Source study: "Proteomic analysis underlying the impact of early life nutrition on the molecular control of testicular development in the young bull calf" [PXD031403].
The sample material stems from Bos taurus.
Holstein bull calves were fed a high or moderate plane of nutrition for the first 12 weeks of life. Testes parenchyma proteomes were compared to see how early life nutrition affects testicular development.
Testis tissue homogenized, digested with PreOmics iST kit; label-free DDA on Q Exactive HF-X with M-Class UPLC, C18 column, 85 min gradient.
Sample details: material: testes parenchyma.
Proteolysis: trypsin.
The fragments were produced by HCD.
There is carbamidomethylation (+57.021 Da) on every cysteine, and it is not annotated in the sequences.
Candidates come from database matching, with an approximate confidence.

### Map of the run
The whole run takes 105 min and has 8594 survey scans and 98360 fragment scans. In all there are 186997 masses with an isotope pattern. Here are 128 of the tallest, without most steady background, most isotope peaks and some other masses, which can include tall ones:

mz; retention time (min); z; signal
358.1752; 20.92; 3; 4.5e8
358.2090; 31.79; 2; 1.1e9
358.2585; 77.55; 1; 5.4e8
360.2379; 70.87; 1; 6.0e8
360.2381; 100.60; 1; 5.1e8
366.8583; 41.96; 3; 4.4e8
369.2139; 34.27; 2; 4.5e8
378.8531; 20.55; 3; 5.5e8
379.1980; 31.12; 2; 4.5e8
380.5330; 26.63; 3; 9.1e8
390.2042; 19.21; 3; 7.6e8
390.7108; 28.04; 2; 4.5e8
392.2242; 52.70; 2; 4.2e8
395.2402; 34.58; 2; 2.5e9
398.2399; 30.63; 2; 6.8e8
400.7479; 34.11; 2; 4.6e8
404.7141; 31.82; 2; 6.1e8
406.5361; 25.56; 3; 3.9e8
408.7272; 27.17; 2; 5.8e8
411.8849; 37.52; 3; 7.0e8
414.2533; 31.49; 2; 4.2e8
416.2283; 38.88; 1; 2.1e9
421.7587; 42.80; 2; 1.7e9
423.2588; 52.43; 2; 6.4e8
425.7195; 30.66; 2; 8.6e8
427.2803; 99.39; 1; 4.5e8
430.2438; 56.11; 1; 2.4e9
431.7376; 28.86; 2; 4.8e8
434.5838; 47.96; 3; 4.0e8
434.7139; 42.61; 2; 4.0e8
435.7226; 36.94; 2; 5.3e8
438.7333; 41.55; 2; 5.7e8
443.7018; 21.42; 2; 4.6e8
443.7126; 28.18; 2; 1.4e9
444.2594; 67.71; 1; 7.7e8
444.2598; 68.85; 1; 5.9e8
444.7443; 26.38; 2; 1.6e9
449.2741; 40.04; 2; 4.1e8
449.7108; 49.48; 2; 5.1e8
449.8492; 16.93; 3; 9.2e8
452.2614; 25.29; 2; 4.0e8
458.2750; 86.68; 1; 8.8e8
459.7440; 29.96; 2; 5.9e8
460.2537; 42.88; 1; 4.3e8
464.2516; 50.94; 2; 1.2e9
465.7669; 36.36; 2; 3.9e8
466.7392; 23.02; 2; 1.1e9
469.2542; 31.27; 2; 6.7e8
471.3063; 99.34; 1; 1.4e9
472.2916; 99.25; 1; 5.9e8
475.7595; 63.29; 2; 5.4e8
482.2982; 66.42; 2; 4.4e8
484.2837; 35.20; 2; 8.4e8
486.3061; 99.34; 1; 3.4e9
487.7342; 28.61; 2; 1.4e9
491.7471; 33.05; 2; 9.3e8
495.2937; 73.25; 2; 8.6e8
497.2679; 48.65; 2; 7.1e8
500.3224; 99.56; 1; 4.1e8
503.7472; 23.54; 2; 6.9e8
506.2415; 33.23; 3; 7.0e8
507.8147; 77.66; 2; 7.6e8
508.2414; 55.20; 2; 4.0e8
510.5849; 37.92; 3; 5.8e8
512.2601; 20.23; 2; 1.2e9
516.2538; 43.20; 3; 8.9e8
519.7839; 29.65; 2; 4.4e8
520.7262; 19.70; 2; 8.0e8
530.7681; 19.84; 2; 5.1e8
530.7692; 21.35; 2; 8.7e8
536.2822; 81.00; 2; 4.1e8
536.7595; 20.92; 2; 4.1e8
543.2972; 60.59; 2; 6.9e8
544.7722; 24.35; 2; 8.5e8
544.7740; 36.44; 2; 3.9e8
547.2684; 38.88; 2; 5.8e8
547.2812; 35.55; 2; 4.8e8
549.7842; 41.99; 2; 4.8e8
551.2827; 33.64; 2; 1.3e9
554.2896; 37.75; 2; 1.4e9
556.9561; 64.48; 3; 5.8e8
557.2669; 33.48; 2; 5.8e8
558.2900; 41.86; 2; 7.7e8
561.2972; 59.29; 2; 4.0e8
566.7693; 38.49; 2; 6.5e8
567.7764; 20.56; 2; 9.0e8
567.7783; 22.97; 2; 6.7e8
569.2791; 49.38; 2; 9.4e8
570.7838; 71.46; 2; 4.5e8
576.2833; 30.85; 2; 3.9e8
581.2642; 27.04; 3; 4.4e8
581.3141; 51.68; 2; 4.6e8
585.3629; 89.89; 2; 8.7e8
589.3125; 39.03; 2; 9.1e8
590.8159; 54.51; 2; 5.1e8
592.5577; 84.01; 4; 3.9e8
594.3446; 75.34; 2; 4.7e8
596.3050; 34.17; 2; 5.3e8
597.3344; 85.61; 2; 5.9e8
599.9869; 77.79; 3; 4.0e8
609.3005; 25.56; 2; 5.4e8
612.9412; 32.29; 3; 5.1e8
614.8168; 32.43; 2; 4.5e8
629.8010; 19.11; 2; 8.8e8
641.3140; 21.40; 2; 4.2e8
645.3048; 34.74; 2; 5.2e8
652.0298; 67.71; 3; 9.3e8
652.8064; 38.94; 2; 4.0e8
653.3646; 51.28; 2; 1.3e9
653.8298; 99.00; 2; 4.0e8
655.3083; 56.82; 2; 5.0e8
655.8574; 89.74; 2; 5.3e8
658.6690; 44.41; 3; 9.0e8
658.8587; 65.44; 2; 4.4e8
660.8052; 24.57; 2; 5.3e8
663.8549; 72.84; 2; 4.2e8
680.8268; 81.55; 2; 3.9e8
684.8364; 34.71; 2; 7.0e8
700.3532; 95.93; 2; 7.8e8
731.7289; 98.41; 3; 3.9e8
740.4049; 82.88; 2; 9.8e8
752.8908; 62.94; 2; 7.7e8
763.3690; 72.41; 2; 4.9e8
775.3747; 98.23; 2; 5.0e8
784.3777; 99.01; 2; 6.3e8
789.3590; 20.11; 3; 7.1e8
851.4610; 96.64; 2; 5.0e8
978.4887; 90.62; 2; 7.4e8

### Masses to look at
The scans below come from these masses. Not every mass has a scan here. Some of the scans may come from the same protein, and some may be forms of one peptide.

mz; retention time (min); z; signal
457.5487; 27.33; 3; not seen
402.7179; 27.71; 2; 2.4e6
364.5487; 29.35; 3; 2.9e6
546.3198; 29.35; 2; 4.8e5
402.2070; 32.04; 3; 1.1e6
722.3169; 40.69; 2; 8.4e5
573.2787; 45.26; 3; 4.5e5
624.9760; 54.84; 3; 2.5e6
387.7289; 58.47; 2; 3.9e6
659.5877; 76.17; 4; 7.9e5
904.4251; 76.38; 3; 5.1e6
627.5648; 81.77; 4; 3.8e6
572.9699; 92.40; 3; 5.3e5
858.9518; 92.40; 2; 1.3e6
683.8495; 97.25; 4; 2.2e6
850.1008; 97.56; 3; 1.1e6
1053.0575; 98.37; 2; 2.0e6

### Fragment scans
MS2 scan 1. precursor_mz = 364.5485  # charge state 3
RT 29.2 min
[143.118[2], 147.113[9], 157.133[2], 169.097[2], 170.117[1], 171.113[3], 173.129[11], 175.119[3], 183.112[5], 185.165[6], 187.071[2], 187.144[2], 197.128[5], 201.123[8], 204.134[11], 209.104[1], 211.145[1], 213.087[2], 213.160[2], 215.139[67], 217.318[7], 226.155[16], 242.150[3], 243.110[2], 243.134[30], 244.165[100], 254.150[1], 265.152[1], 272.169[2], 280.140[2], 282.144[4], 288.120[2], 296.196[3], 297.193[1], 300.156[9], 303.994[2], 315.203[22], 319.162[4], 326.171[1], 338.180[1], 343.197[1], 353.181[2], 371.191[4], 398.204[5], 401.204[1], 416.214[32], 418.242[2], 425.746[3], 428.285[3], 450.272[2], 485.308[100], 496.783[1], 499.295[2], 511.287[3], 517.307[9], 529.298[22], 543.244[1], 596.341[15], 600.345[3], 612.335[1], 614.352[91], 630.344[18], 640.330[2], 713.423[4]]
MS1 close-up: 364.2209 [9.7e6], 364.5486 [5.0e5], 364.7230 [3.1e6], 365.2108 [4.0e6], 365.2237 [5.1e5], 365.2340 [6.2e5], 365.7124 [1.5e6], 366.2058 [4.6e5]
Best match: VAAHLTVQPR - strong
Protein: Lactoperoxidase (PXDN, A0A3Q1LMN6)
Fragment matches: 143.118 a2 | 171.113 b2 | 175.119 y1 | 242.150 b3 | 272.169 y2 | 425.746 y7²⁺ | 496.783 y9²⁺ | 499.295 y4 | 600.345 y5 | 713.423 y6

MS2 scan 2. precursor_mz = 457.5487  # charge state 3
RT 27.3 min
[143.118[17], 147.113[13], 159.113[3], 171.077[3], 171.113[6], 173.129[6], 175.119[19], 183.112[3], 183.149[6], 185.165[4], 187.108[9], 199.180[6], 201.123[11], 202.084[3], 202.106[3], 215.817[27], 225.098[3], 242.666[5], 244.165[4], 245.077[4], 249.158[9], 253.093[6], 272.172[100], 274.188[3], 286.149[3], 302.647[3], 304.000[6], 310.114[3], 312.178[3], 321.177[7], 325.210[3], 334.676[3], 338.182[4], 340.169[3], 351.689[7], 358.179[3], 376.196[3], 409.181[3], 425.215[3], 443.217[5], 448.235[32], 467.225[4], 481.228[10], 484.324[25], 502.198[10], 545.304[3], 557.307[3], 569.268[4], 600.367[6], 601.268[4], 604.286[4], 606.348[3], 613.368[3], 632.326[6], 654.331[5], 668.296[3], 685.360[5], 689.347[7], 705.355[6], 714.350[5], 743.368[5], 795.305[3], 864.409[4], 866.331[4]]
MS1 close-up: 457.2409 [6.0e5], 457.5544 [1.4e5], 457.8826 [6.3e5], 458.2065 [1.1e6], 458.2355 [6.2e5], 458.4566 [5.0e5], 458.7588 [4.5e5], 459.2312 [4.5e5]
Best match: DHGVPPYHEYR picked at isotope +1 - strong
Protein: Lactoperoxidase (PXDN, A0A3Q1LMN6)
Fragment matches: 175.119 y1 | 225.098 a2 | 253.093 b2 | 302.647 y4²⁺ | 310.114 b3 | 338.182 y2 | 409.181 b4 | 467.225 y3 | 481.228 y7²⁺ | 604.286 y4 | 864.409 y6

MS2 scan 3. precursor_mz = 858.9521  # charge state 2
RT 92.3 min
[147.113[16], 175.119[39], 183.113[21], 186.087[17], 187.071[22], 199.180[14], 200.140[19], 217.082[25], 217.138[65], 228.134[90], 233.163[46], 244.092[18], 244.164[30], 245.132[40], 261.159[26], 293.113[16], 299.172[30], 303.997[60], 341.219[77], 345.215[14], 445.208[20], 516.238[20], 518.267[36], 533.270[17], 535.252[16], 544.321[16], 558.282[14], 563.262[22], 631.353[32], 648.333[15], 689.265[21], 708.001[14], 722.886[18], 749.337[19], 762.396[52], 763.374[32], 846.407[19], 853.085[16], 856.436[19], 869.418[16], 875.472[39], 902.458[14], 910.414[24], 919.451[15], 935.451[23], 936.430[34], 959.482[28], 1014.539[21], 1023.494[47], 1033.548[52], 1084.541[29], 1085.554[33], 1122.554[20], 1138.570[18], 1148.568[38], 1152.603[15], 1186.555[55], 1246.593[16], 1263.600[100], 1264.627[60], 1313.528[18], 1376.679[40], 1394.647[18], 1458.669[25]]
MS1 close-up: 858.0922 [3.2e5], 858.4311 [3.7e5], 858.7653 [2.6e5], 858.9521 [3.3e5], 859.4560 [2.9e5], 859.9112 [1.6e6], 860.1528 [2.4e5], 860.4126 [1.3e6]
Best match: LNLLDDGTLMIQNTR - very strong
Protein: Lactoperoxidase (PXDN, A0A3Q1LMN6)
Fragment matches: 175.119 y1 | 200.140 a2 | 228.134 b2 | 341.219 b3 | 518.267 y4 | 631.353 y5 | 762.396 y6 | 875.472 y7 | 959.482 y8-NH3 | 1033.548 y9 | 1148.568 y10 | 1246.593 y11-NH3 | 1263.600 y11 | 1376.679 y12

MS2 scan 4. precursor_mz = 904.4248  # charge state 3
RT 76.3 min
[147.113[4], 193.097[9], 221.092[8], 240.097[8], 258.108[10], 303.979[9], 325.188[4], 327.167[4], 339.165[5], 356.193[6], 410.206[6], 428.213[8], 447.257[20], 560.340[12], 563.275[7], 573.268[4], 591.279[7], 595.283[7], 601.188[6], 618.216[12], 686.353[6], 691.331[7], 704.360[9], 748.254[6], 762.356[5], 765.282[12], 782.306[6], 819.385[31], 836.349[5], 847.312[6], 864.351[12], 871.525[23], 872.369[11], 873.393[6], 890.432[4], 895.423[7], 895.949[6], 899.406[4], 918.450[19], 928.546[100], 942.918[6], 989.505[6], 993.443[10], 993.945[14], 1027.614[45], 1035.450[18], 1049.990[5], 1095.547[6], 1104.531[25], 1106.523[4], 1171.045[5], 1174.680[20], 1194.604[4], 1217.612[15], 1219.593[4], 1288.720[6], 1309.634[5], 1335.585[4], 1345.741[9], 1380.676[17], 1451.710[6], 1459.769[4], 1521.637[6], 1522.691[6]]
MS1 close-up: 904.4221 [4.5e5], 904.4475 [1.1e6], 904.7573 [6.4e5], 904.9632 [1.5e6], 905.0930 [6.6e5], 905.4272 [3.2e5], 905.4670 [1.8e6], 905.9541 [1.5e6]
Best match: EQINQLTSYIDASNVYGSSEHEAR - strong
Protein: Lactoperoxidase (PXDN, A0A3Q1LMN6)
Fragment matches: 240.097 b2-H2O | 258.108 b2 | 595.283 b5-H2O | 872.369 y8 | 899.406 y16²⁺ | 942.918 y17²⁺ | 993.443 y18²⁺ | 993.945 y18²⁺ isotope | 1035.450 y9 | 1049.990 y19²⁺ | 1171.045 y21²⁺ | 1335.585 y12 | 1521.637 y14

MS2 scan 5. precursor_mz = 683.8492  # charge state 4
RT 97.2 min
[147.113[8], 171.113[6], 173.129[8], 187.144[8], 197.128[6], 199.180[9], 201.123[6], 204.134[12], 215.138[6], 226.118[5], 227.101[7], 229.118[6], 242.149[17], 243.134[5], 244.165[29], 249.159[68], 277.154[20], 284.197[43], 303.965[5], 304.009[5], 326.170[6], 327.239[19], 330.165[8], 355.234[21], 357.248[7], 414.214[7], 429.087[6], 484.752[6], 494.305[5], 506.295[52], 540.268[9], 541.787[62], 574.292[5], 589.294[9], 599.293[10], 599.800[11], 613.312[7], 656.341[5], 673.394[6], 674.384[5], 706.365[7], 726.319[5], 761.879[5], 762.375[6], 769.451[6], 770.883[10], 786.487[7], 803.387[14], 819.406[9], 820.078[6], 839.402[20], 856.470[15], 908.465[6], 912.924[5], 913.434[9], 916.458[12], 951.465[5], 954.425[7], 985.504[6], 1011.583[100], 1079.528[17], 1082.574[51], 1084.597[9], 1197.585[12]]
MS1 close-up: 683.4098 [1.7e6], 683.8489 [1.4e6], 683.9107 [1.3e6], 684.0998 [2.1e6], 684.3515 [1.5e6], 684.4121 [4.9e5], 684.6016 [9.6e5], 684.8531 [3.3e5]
Best match: YLYLHFNQIETLDPESFQHLPK - very strong
Protein: a variant or close relative of Lactoperoxidase (PXDN, A0A3Q1LMN6)
Fragment matches: 147.113 y1 | 187.144 internal TL-CO | 197.128 internal TL-H2O | 201.123 internal LD-CO | 215.138 internal TL | 227.101 internal PE | 229.118 internal LD | 242.149 internal QI | 243.134 internal IE | 244.165 y2 | 249.159 a2 | 277.154 b2 | 326.170 internal LDP | 330.165 internal TLD | 357.248 y3 | 414.214 internal YLH | 484.752 y8-NH3²⁺ | 494.305 y4 | 540.268 b8²⁺ | 541.787 y9²⁺ | 599.293 y10²⁺ | 599.800 y10²⁺ isotope | 706.365 y12²⁺ | 726.319 internal PESFQH | 761.879 y13-H2O²⁺ | 762.375 y13-NH3²⁺ | 770.883 y13²⁺ | 819.406 y20³⁺ | 856.470 y7 | 951.465 b7 | 985.504 y8 | 1079.528 b8 | 1082.574 y9 | 1197.585 y10

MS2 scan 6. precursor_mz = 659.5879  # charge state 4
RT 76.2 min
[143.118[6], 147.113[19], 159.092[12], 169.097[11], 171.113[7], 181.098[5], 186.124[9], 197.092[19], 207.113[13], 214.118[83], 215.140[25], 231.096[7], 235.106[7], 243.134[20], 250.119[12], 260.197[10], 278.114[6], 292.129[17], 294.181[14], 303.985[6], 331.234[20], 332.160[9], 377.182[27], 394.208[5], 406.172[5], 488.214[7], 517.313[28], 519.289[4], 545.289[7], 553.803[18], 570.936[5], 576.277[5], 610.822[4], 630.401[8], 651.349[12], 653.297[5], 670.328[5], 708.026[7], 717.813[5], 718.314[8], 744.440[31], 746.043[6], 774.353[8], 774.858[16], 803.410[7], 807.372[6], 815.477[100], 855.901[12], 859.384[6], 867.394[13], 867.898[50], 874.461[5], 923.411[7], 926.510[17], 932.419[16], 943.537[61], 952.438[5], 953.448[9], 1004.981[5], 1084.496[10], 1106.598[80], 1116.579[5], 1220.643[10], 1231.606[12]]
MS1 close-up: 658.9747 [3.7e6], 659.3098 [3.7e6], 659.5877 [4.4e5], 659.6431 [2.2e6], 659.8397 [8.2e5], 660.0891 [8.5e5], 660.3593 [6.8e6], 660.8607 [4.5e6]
Best match: VATELLALNPHWDGDTVYHEARK - strong
Protein: Lactoperoxidase (PXDN, A0A3Q1LMN6)
Fragment matches: 143.118 a2 | 147.113 y1 | 159.092 imm. W | 171.113 b2 | 214.118 y5³⁺ | 570.936 y14³⁺ | 670.328 y17³⁺ | 708.026 y18³⁺ | 803.410 y6 | 807.372 y13²⁺ | 855.901 y14²⁺ | 1004.981 y17²⁺

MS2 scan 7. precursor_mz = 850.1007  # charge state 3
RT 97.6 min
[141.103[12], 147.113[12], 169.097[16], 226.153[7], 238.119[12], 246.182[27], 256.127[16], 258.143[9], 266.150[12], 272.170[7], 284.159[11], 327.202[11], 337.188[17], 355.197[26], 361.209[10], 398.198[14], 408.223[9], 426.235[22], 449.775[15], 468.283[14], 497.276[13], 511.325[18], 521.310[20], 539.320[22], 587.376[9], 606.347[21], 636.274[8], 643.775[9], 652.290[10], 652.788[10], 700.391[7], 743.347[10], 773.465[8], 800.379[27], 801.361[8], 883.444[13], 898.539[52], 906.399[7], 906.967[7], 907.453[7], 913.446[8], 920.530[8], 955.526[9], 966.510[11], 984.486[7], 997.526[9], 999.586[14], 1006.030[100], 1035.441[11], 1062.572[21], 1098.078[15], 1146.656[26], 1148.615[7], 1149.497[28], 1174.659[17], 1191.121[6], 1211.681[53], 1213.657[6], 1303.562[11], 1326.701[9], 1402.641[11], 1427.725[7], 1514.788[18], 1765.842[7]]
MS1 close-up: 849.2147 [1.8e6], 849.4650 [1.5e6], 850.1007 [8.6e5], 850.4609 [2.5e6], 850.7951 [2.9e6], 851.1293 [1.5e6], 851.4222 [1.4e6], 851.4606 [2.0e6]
Best match: DGDRLWYENPGVFTPAQLTQIK - strong
Protein: Lactoperoxidase (PXDN, A0A3Q1LMN6)
Fragment matches: 147.113 y1 | 449.775 y8²⁺ | 643.775 b11-NH3²⁺ | 652.290 b11²⁺ | 652.788 b11²⁺ isotope | 700.391 y13²⁺ | 743.347 b6 | 898.539 y8 | 906.399 b7 | 999.586 y9 | 1035.441 b8 | 1146.656 y10 | 1149.497 b9 | 1303.562 b11 | 1402.641 b12
Looks chimeric with: APSVALPTAQVSTDPGHFSVLLDVK, 3+, precursor 850.46. Ions: 169.097 b2 | 246.182 y2 | 256.127 b3 | 355.197 b4 | 361.209 y3 | 426.235 b5 | 539.320 b6 | 587.376 y5 | 1211.681 y11 | 1326.701 y12 | 1514.788 y14

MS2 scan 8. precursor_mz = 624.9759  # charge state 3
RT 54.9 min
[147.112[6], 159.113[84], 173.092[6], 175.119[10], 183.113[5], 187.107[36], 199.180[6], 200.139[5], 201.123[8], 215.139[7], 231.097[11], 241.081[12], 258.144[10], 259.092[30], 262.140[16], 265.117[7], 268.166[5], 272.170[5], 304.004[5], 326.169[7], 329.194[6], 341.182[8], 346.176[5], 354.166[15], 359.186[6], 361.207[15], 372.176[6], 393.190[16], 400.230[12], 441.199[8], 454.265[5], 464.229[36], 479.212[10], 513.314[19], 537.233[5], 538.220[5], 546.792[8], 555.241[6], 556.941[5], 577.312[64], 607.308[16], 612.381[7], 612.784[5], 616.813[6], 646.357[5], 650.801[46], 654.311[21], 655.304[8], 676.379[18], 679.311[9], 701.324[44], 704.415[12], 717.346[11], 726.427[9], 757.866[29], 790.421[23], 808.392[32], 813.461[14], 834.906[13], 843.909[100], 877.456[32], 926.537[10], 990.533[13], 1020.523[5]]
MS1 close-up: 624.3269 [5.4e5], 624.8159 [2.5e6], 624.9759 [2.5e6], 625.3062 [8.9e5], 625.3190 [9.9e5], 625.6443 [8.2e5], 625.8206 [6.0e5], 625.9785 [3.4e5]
Best match: SVATITPEELDCERPR - very strong
Protein: Lactoperoxidase (PXDN, A0A3Q1LMN6)
Fragment matches: 159.113 a2 | 173.092 internal AT | 175.119 y1 | 187.107 b2 | 215.139 internal TI | 258.144 b3 | 272.170 y2 | 341.182 b4-H2O | 454.265 b5-H2O | 464.229 y7-H2O²⁺ | 650.801 y10²⁺ | 701.324 y11²⁺ | 717.346 y5 | 757.866 y12²⁺ | 808.392 y13²⁺ | 834.906 y14-H2O²⁺ | 843.909 y14²⁺
Looks chimeric with: EELSNVLAAM[Oxidation]R, 2+, precursor 624.82. Ions: 259.092 b2 | 372.176 b3 | 393.190 y3 | 577.312 y5 | 676.379 y6 | 790.421 y7 | 877.456 y8 | 990.533 y9

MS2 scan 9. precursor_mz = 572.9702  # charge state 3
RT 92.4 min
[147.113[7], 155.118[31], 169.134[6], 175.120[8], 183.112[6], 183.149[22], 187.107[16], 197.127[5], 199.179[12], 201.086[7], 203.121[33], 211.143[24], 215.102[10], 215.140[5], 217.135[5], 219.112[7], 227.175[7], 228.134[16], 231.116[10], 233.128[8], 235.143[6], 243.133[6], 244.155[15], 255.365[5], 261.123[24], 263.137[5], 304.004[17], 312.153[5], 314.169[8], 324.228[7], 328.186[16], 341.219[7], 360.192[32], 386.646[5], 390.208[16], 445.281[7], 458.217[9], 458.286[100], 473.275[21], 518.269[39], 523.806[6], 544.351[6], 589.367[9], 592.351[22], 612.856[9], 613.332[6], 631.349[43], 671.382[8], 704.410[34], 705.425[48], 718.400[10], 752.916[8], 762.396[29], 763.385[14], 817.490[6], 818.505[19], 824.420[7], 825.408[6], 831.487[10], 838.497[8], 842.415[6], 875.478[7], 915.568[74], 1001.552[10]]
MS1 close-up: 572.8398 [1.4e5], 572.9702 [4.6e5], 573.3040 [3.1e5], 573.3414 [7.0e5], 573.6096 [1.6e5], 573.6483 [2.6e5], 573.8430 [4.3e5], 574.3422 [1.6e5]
Same neutral mass as scan 3, at another charge and at about the same time. The peaks in common include that scan's b2, b3, y1, y4, y5, y6 and y7.
Best match: LNLLDDGTLMIQNTR - very strong
Protein: Lactoperoxidase (PXDN, A0A3Q1LMN6)
Fragment matches: 175.120 y1 | 228.134 b2 | 341.219 b3 | 390.208 y3 | 518.269 y4 | 613.332 y5-H2O | 631.349 y5 | 762.396 y6 | 824.420 b8-H2O | 825.408 b8-NH3 | 842.415 b8 | 875.478 y7

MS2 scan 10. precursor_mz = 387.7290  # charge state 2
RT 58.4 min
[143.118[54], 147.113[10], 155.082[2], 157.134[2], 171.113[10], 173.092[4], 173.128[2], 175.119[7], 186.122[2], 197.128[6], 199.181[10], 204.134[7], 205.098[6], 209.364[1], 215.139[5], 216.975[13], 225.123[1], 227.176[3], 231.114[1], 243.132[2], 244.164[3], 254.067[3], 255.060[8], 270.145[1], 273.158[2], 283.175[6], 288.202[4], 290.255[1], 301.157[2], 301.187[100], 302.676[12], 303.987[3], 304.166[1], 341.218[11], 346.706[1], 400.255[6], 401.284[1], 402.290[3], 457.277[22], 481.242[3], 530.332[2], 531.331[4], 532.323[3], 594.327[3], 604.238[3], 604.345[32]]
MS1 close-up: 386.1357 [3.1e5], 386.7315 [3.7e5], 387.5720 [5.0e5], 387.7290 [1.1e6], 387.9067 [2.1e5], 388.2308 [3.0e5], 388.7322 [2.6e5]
Best match: GLFGVPGK - very strong
Protein: Lactoperoxidase (PXDN, A0A3Q1LMN6)
Fragment matches: 143.118 a2 | 147.113 y1 | 155.082 internal PG | 171.113 b2 | 186.122 y2-H2O | 197.128 internal VP | 204.134 y2 | 205.098 internal FG | 283.175 y3-H2O | 301.187 y3 | 302.676 y6²⁺ | 304.166 internal FGV | 400.255 y4 | 457.277 y5 | 604.345 y6

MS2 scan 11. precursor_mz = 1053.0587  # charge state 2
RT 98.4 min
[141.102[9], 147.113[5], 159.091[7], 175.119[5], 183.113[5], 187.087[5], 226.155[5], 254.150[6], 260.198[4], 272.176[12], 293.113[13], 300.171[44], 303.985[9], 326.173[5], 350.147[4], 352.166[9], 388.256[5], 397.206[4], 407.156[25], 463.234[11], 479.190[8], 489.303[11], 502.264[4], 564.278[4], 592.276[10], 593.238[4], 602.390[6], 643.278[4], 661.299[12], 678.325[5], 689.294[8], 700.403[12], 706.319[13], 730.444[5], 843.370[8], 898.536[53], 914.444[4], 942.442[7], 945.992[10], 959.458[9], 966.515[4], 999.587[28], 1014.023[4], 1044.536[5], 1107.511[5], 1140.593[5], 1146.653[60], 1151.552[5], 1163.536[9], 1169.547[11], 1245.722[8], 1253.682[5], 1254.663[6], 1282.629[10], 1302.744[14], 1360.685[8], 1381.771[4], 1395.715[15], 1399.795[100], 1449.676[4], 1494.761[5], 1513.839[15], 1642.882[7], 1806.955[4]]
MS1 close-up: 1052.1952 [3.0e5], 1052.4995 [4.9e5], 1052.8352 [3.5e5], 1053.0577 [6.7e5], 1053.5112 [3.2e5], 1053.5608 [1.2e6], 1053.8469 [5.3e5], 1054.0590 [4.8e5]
Against scan 7, the neutral mass is about 443.18 Da lighter. The peaks in common include scan 7's y1, y8, y9, y10 and y13²⁺. Shifted by that mass: that scan's b6 to 300.171 (b2 here), b8 to 592.276 (b4 here), b9 to 706.319 (b5 here), b12 to 959.458 (b8 here).
Best match: LWYENPGVFTPAQLTQIK - very strong
Protein: Lactoperoxidase (PXDN, A0A3Q1LMN6)
Fragment matches: 147.113 y1 | 159.091 imm. W | 254.150 internal PGV | 260.198 y2 | 272.176 a2 | 293.113 internal YE | 300.171 b2 | 350.147 internal WY | 388.256 y3 | 407.156 internal YEN | 463.234 b3 | 479.190 internal WYE | 489.303 y4 | 502.264 internal PGVFT | 564.278 a4 | 592.276 b4 | 593.238 internal WYEN | 602.390 y5 | 678.325 a5 | 689.294 b5-NH3 | 700.403 y13²⁺ | 706.319 b5 | 730.444 y6 | 843.370 b7-NH3 | 898.536 y8 | 942.442 b8-NH3 | 959.458 b8 | 999.587 y9 | 1044.536 prec-NH3²⁺ | 1146.653 y10 | 1245.722 y11 | 1302.744 y12 | 1399.795 y13 | 1513.839 y14 | 1642.882 y15

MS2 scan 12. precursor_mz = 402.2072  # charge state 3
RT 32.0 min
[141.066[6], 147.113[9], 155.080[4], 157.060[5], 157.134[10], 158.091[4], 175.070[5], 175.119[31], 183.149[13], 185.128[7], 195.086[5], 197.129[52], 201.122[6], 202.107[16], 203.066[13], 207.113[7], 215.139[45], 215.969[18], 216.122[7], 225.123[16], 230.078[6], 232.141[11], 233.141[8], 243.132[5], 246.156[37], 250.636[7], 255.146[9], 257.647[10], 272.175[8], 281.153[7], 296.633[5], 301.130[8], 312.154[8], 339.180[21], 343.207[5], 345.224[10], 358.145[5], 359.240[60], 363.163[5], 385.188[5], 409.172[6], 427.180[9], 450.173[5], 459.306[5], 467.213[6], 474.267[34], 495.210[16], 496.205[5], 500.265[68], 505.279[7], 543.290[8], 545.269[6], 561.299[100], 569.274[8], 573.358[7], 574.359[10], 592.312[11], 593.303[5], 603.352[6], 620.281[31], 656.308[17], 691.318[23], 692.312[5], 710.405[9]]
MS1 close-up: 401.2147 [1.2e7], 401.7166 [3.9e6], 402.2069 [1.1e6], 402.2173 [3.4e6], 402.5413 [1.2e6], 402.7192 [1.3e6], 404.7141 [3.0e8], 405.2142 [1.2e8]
Best match: YHGHPLPMPR - very strong
Protein: Lactoperoxidase (PXDN, A0A3Q1LMN6)
Fragment matches: 158.091 y1-NH3 | 175.119 y1 | 202.107 y3²⁺ | 250.636 y4²⁺ | 255.146 y2-NH3 | 272.175 y2 | 296.633 b5²⁺ | 301.130 b2 | 358.145 b3 | 467.213 a4 | 495.210 b4 | 500.265 y4 | 710.405 y6

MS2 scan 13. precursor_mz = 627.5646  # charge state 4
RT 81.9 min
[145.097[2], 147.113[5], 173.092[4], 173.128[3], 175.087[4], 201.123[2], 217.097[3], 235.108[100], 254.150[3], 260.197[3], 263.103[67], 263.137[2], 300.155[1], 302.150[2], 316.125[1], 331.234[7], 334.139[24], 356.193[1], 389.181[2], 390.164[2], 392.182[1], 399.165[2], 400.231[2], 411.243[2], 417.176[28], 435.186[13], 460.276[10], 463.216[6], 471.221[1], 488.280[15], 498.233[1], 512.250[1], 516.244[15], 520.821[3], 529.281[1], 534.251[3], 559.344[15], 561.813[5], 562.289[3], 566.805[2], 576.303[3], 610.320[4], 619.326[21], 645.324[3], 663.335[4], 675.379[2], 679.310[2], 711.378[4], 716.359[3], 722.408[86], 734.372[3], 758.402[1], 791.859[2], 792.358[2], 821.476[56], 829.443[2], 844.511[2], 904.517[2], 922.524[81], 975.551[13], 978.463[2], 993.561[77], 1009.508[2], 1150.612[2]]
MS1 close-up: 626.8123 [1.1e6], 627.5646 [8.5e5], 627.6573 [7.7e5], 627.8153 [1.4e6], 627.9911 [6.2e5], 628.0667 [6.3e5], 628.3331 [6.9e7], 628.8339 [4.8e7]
Best match: VATELLALNPHWDGDTVYHEAR - weak
Protein: Lactoperoxidase (PXDN, A0A3Q1LMN6), if the peptide is right
Fragment matches: 254.150 b3-H2O | 512.250 y4 | 791.859 y13²⁺ | 792.358 y13²⁺ isotope
Looks chimeric with: DFATVYVEAIK, 2+, precursor 628.33. Ions: 147.113 y1 | 260.197 y2 | 263.103 b2 | 331.234 y3 | 334.139 b3 | 435.186 b4 | 460.276 y4 | 559.344 y5 | 722.408 y6 | 821.476 y7 | 922.524 y8 | 993.561 y9

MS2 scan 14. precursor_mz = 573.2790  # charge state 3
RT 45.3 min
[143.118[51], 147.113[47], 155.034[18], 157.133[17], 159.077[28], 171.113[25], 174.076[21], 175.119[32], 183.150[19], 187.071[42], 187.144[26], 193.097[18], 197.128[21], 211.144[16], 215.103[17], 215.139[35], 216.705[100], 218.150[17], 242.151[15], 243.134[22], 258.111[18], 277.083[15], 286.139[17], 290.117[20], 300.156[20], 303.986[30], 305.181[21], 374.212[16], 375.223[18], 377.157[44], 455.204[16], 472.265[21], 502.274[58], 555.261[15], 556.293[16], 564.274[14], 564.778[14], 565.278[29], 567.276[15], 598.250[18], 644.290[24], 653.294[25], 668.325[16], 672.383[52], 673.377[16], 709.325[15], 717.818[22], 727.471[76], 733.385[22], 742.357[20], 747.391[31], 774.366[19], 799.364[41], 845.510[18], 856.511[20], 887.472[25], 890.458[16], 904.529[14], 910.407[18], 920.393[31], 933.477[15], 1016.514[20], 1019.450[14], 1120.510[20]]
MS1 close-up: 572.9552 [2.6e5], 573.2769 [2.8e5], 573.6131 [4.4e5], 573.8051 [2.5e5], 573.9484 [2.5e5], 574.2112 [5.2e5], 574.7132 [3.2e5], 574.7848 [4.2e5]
Best match: AVIEGQTVEFHCEAK - very strong
Protein: Lactoperoxidase (PXDN, A0A3Q1LMN6)
Fragment matches: 143.118 a2 | 147.113 y1 | 171.113 b2 | 218.150 y2 | 567.276 prec-H2O³⁺ | 644.290 y5 | 653.294 y11²⁺ | 717.818 y12²⁺ | 774.366 y13²⁺ | 920.393 y7 | 1019.450 y8 | 1120.510 y9
Looks chimeric with: AAM[Oxidation]EPIVISAK, 2+, precursor 573.32. Ions: 290.117 b3 | 305.181 y3 | 727.471 y7 | 856.511 y8

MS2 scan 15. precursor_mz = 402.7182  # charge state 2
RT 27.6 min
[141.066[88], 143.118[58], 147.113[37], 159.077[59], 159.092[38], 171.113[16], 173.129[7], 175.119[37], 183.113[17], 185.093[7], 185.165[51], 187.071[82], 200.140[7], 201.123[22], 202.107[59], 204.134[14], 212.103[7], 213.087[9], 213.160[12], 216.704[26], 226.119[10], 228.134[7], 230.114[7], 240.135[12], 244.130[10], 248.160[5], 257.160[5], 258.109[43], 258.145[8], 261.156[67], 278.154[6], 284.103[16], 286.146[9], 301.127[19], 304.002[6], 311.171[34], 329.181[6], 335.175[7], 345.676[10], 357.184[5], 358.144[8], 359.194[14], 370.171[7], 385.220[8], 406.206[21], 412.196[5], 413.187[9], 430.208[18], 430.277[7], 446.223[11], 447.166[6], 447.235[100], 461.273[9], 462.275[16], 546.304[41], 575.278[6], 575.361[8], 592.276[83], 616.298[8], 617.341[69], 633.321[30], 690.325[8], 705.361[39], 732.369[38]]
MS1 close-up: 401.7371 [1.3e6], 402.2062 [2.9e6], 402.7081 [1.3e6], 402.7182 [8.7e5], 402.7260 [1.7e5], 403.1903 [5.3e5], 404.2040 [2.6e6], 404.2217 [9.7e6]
Best match: VLGEAGMK - strong
Protein: Lactoperoxidase (PXDN, A0A3Q1LMN6)
Fragment matches: 147.113 y1 | 185.165 a2 | 213.160 b2 | 278.154 y2 | 335.175 y3 | 592.276 y6 | 705.361 y7
Looks chimeric with: ADAVWNK, 2+, precursor 402.21. Ions: 187.071 b2 | 258.109 b3 | 261.156 y2 | 447.235 y3 | 546.304 y4 | 617.341 y5 | 732.369 y6

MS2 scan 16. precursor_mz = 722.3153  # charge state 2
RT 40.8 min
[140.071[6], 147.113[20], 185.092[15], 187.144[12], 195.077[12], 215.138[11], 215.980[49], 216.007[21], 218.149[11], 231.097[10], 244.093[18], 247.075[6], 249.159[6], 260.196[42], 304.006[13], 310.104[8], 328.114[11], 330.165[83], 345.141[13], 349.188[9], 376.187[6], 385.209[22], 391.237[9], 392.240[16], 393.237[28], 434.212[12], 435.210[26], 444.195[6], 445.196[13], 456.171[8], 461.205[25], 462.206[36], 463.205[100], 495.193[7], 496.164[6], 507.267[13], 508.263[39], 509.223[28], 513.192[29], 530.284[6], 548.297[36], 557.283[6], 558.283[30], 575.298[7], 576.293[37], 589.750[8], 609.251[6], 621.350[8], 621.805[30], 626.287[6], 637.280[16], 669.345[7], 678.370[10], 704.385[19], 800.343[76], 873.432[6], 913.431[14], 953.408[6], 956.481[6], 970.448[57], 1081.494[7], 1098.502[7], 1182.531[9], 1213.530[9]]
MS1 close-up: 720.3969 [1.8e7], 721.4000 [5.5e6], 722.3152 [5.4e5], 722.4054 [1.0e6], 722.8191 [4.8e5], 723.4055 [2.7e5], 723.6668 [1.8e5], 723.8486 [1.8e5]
Best match: ETDQGIYQCMAK - very strong
Protein: Lactoperoxidase (PXDN, A0A3Q1LMN6)
Fragment matches: 147.113 y1 | 218.149 y2 | 231.097 b2 | 328.114 b3-H2O | 345.141 internal TDQ | 349.188 y3 | 456.171 b4-H2O | 509.223 y4 | 513.192 b5-H2O | 637.280 y5 | 800.343 y6 | 913.431 y7 | 970.448 y8 | 1098.502 y9 | 1213.530 y10

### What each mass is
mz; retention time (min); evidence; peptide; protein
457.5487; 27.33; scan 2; DHGVPPYHEYR picked at isotope +1; PXDN
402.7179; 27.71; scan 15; VLGEAGMK; PXDN
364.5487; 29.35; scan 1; VAAHLTVQPR; PXDN
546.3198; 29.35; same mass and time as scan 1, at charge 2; VAAHLTVQPR; PXDN
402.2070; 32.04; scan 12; YHGHPLPMPR; PXDN
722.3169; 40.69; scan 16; ETDQGIYQCMAK; PXDN
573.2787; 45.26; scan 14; AVIEGQTVEFHCEAK; PXDN
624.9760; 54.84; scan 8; SVATITPEELDCERPR; PXDN
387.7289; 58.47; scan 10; GLFGVPGK; PXDN
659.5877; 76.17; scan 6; VATELLALNPHWDGDTVYHEARK; PXDN
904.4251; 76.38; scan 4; EQINQLTSYIDASNVYGSSEHEAR; PXDN
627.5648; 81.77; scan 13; VATELLALNPHWDGDTVYHEAR (uncertain); PXDN, if the peptide is right
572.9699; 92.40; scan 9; LNLLDDGTLMIQNTR; PXDN
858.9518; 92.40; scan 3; LNLLDDGTLMIQNTR; PXDN
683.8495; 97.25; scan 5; YLYLHFNQIETLDPESFQHLPK; a variant or close relative of PXDN
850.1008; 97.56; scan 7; DGDRLWYENPGVFTPAQLTQIK; PXDN
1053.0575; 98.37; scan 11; LWYENPGVFTPAQLTQIK; PXDN

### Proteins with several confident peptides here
- Scans 1, 2, 3, 4, 5, 6, 7, 8, 9, 10, 11, 12, 14, 15 and 16: 14 peptides of Lactoperoxidase (PXDN, A0A3Q1LMN6) or of its close relatives. Scan 13 may belong here too.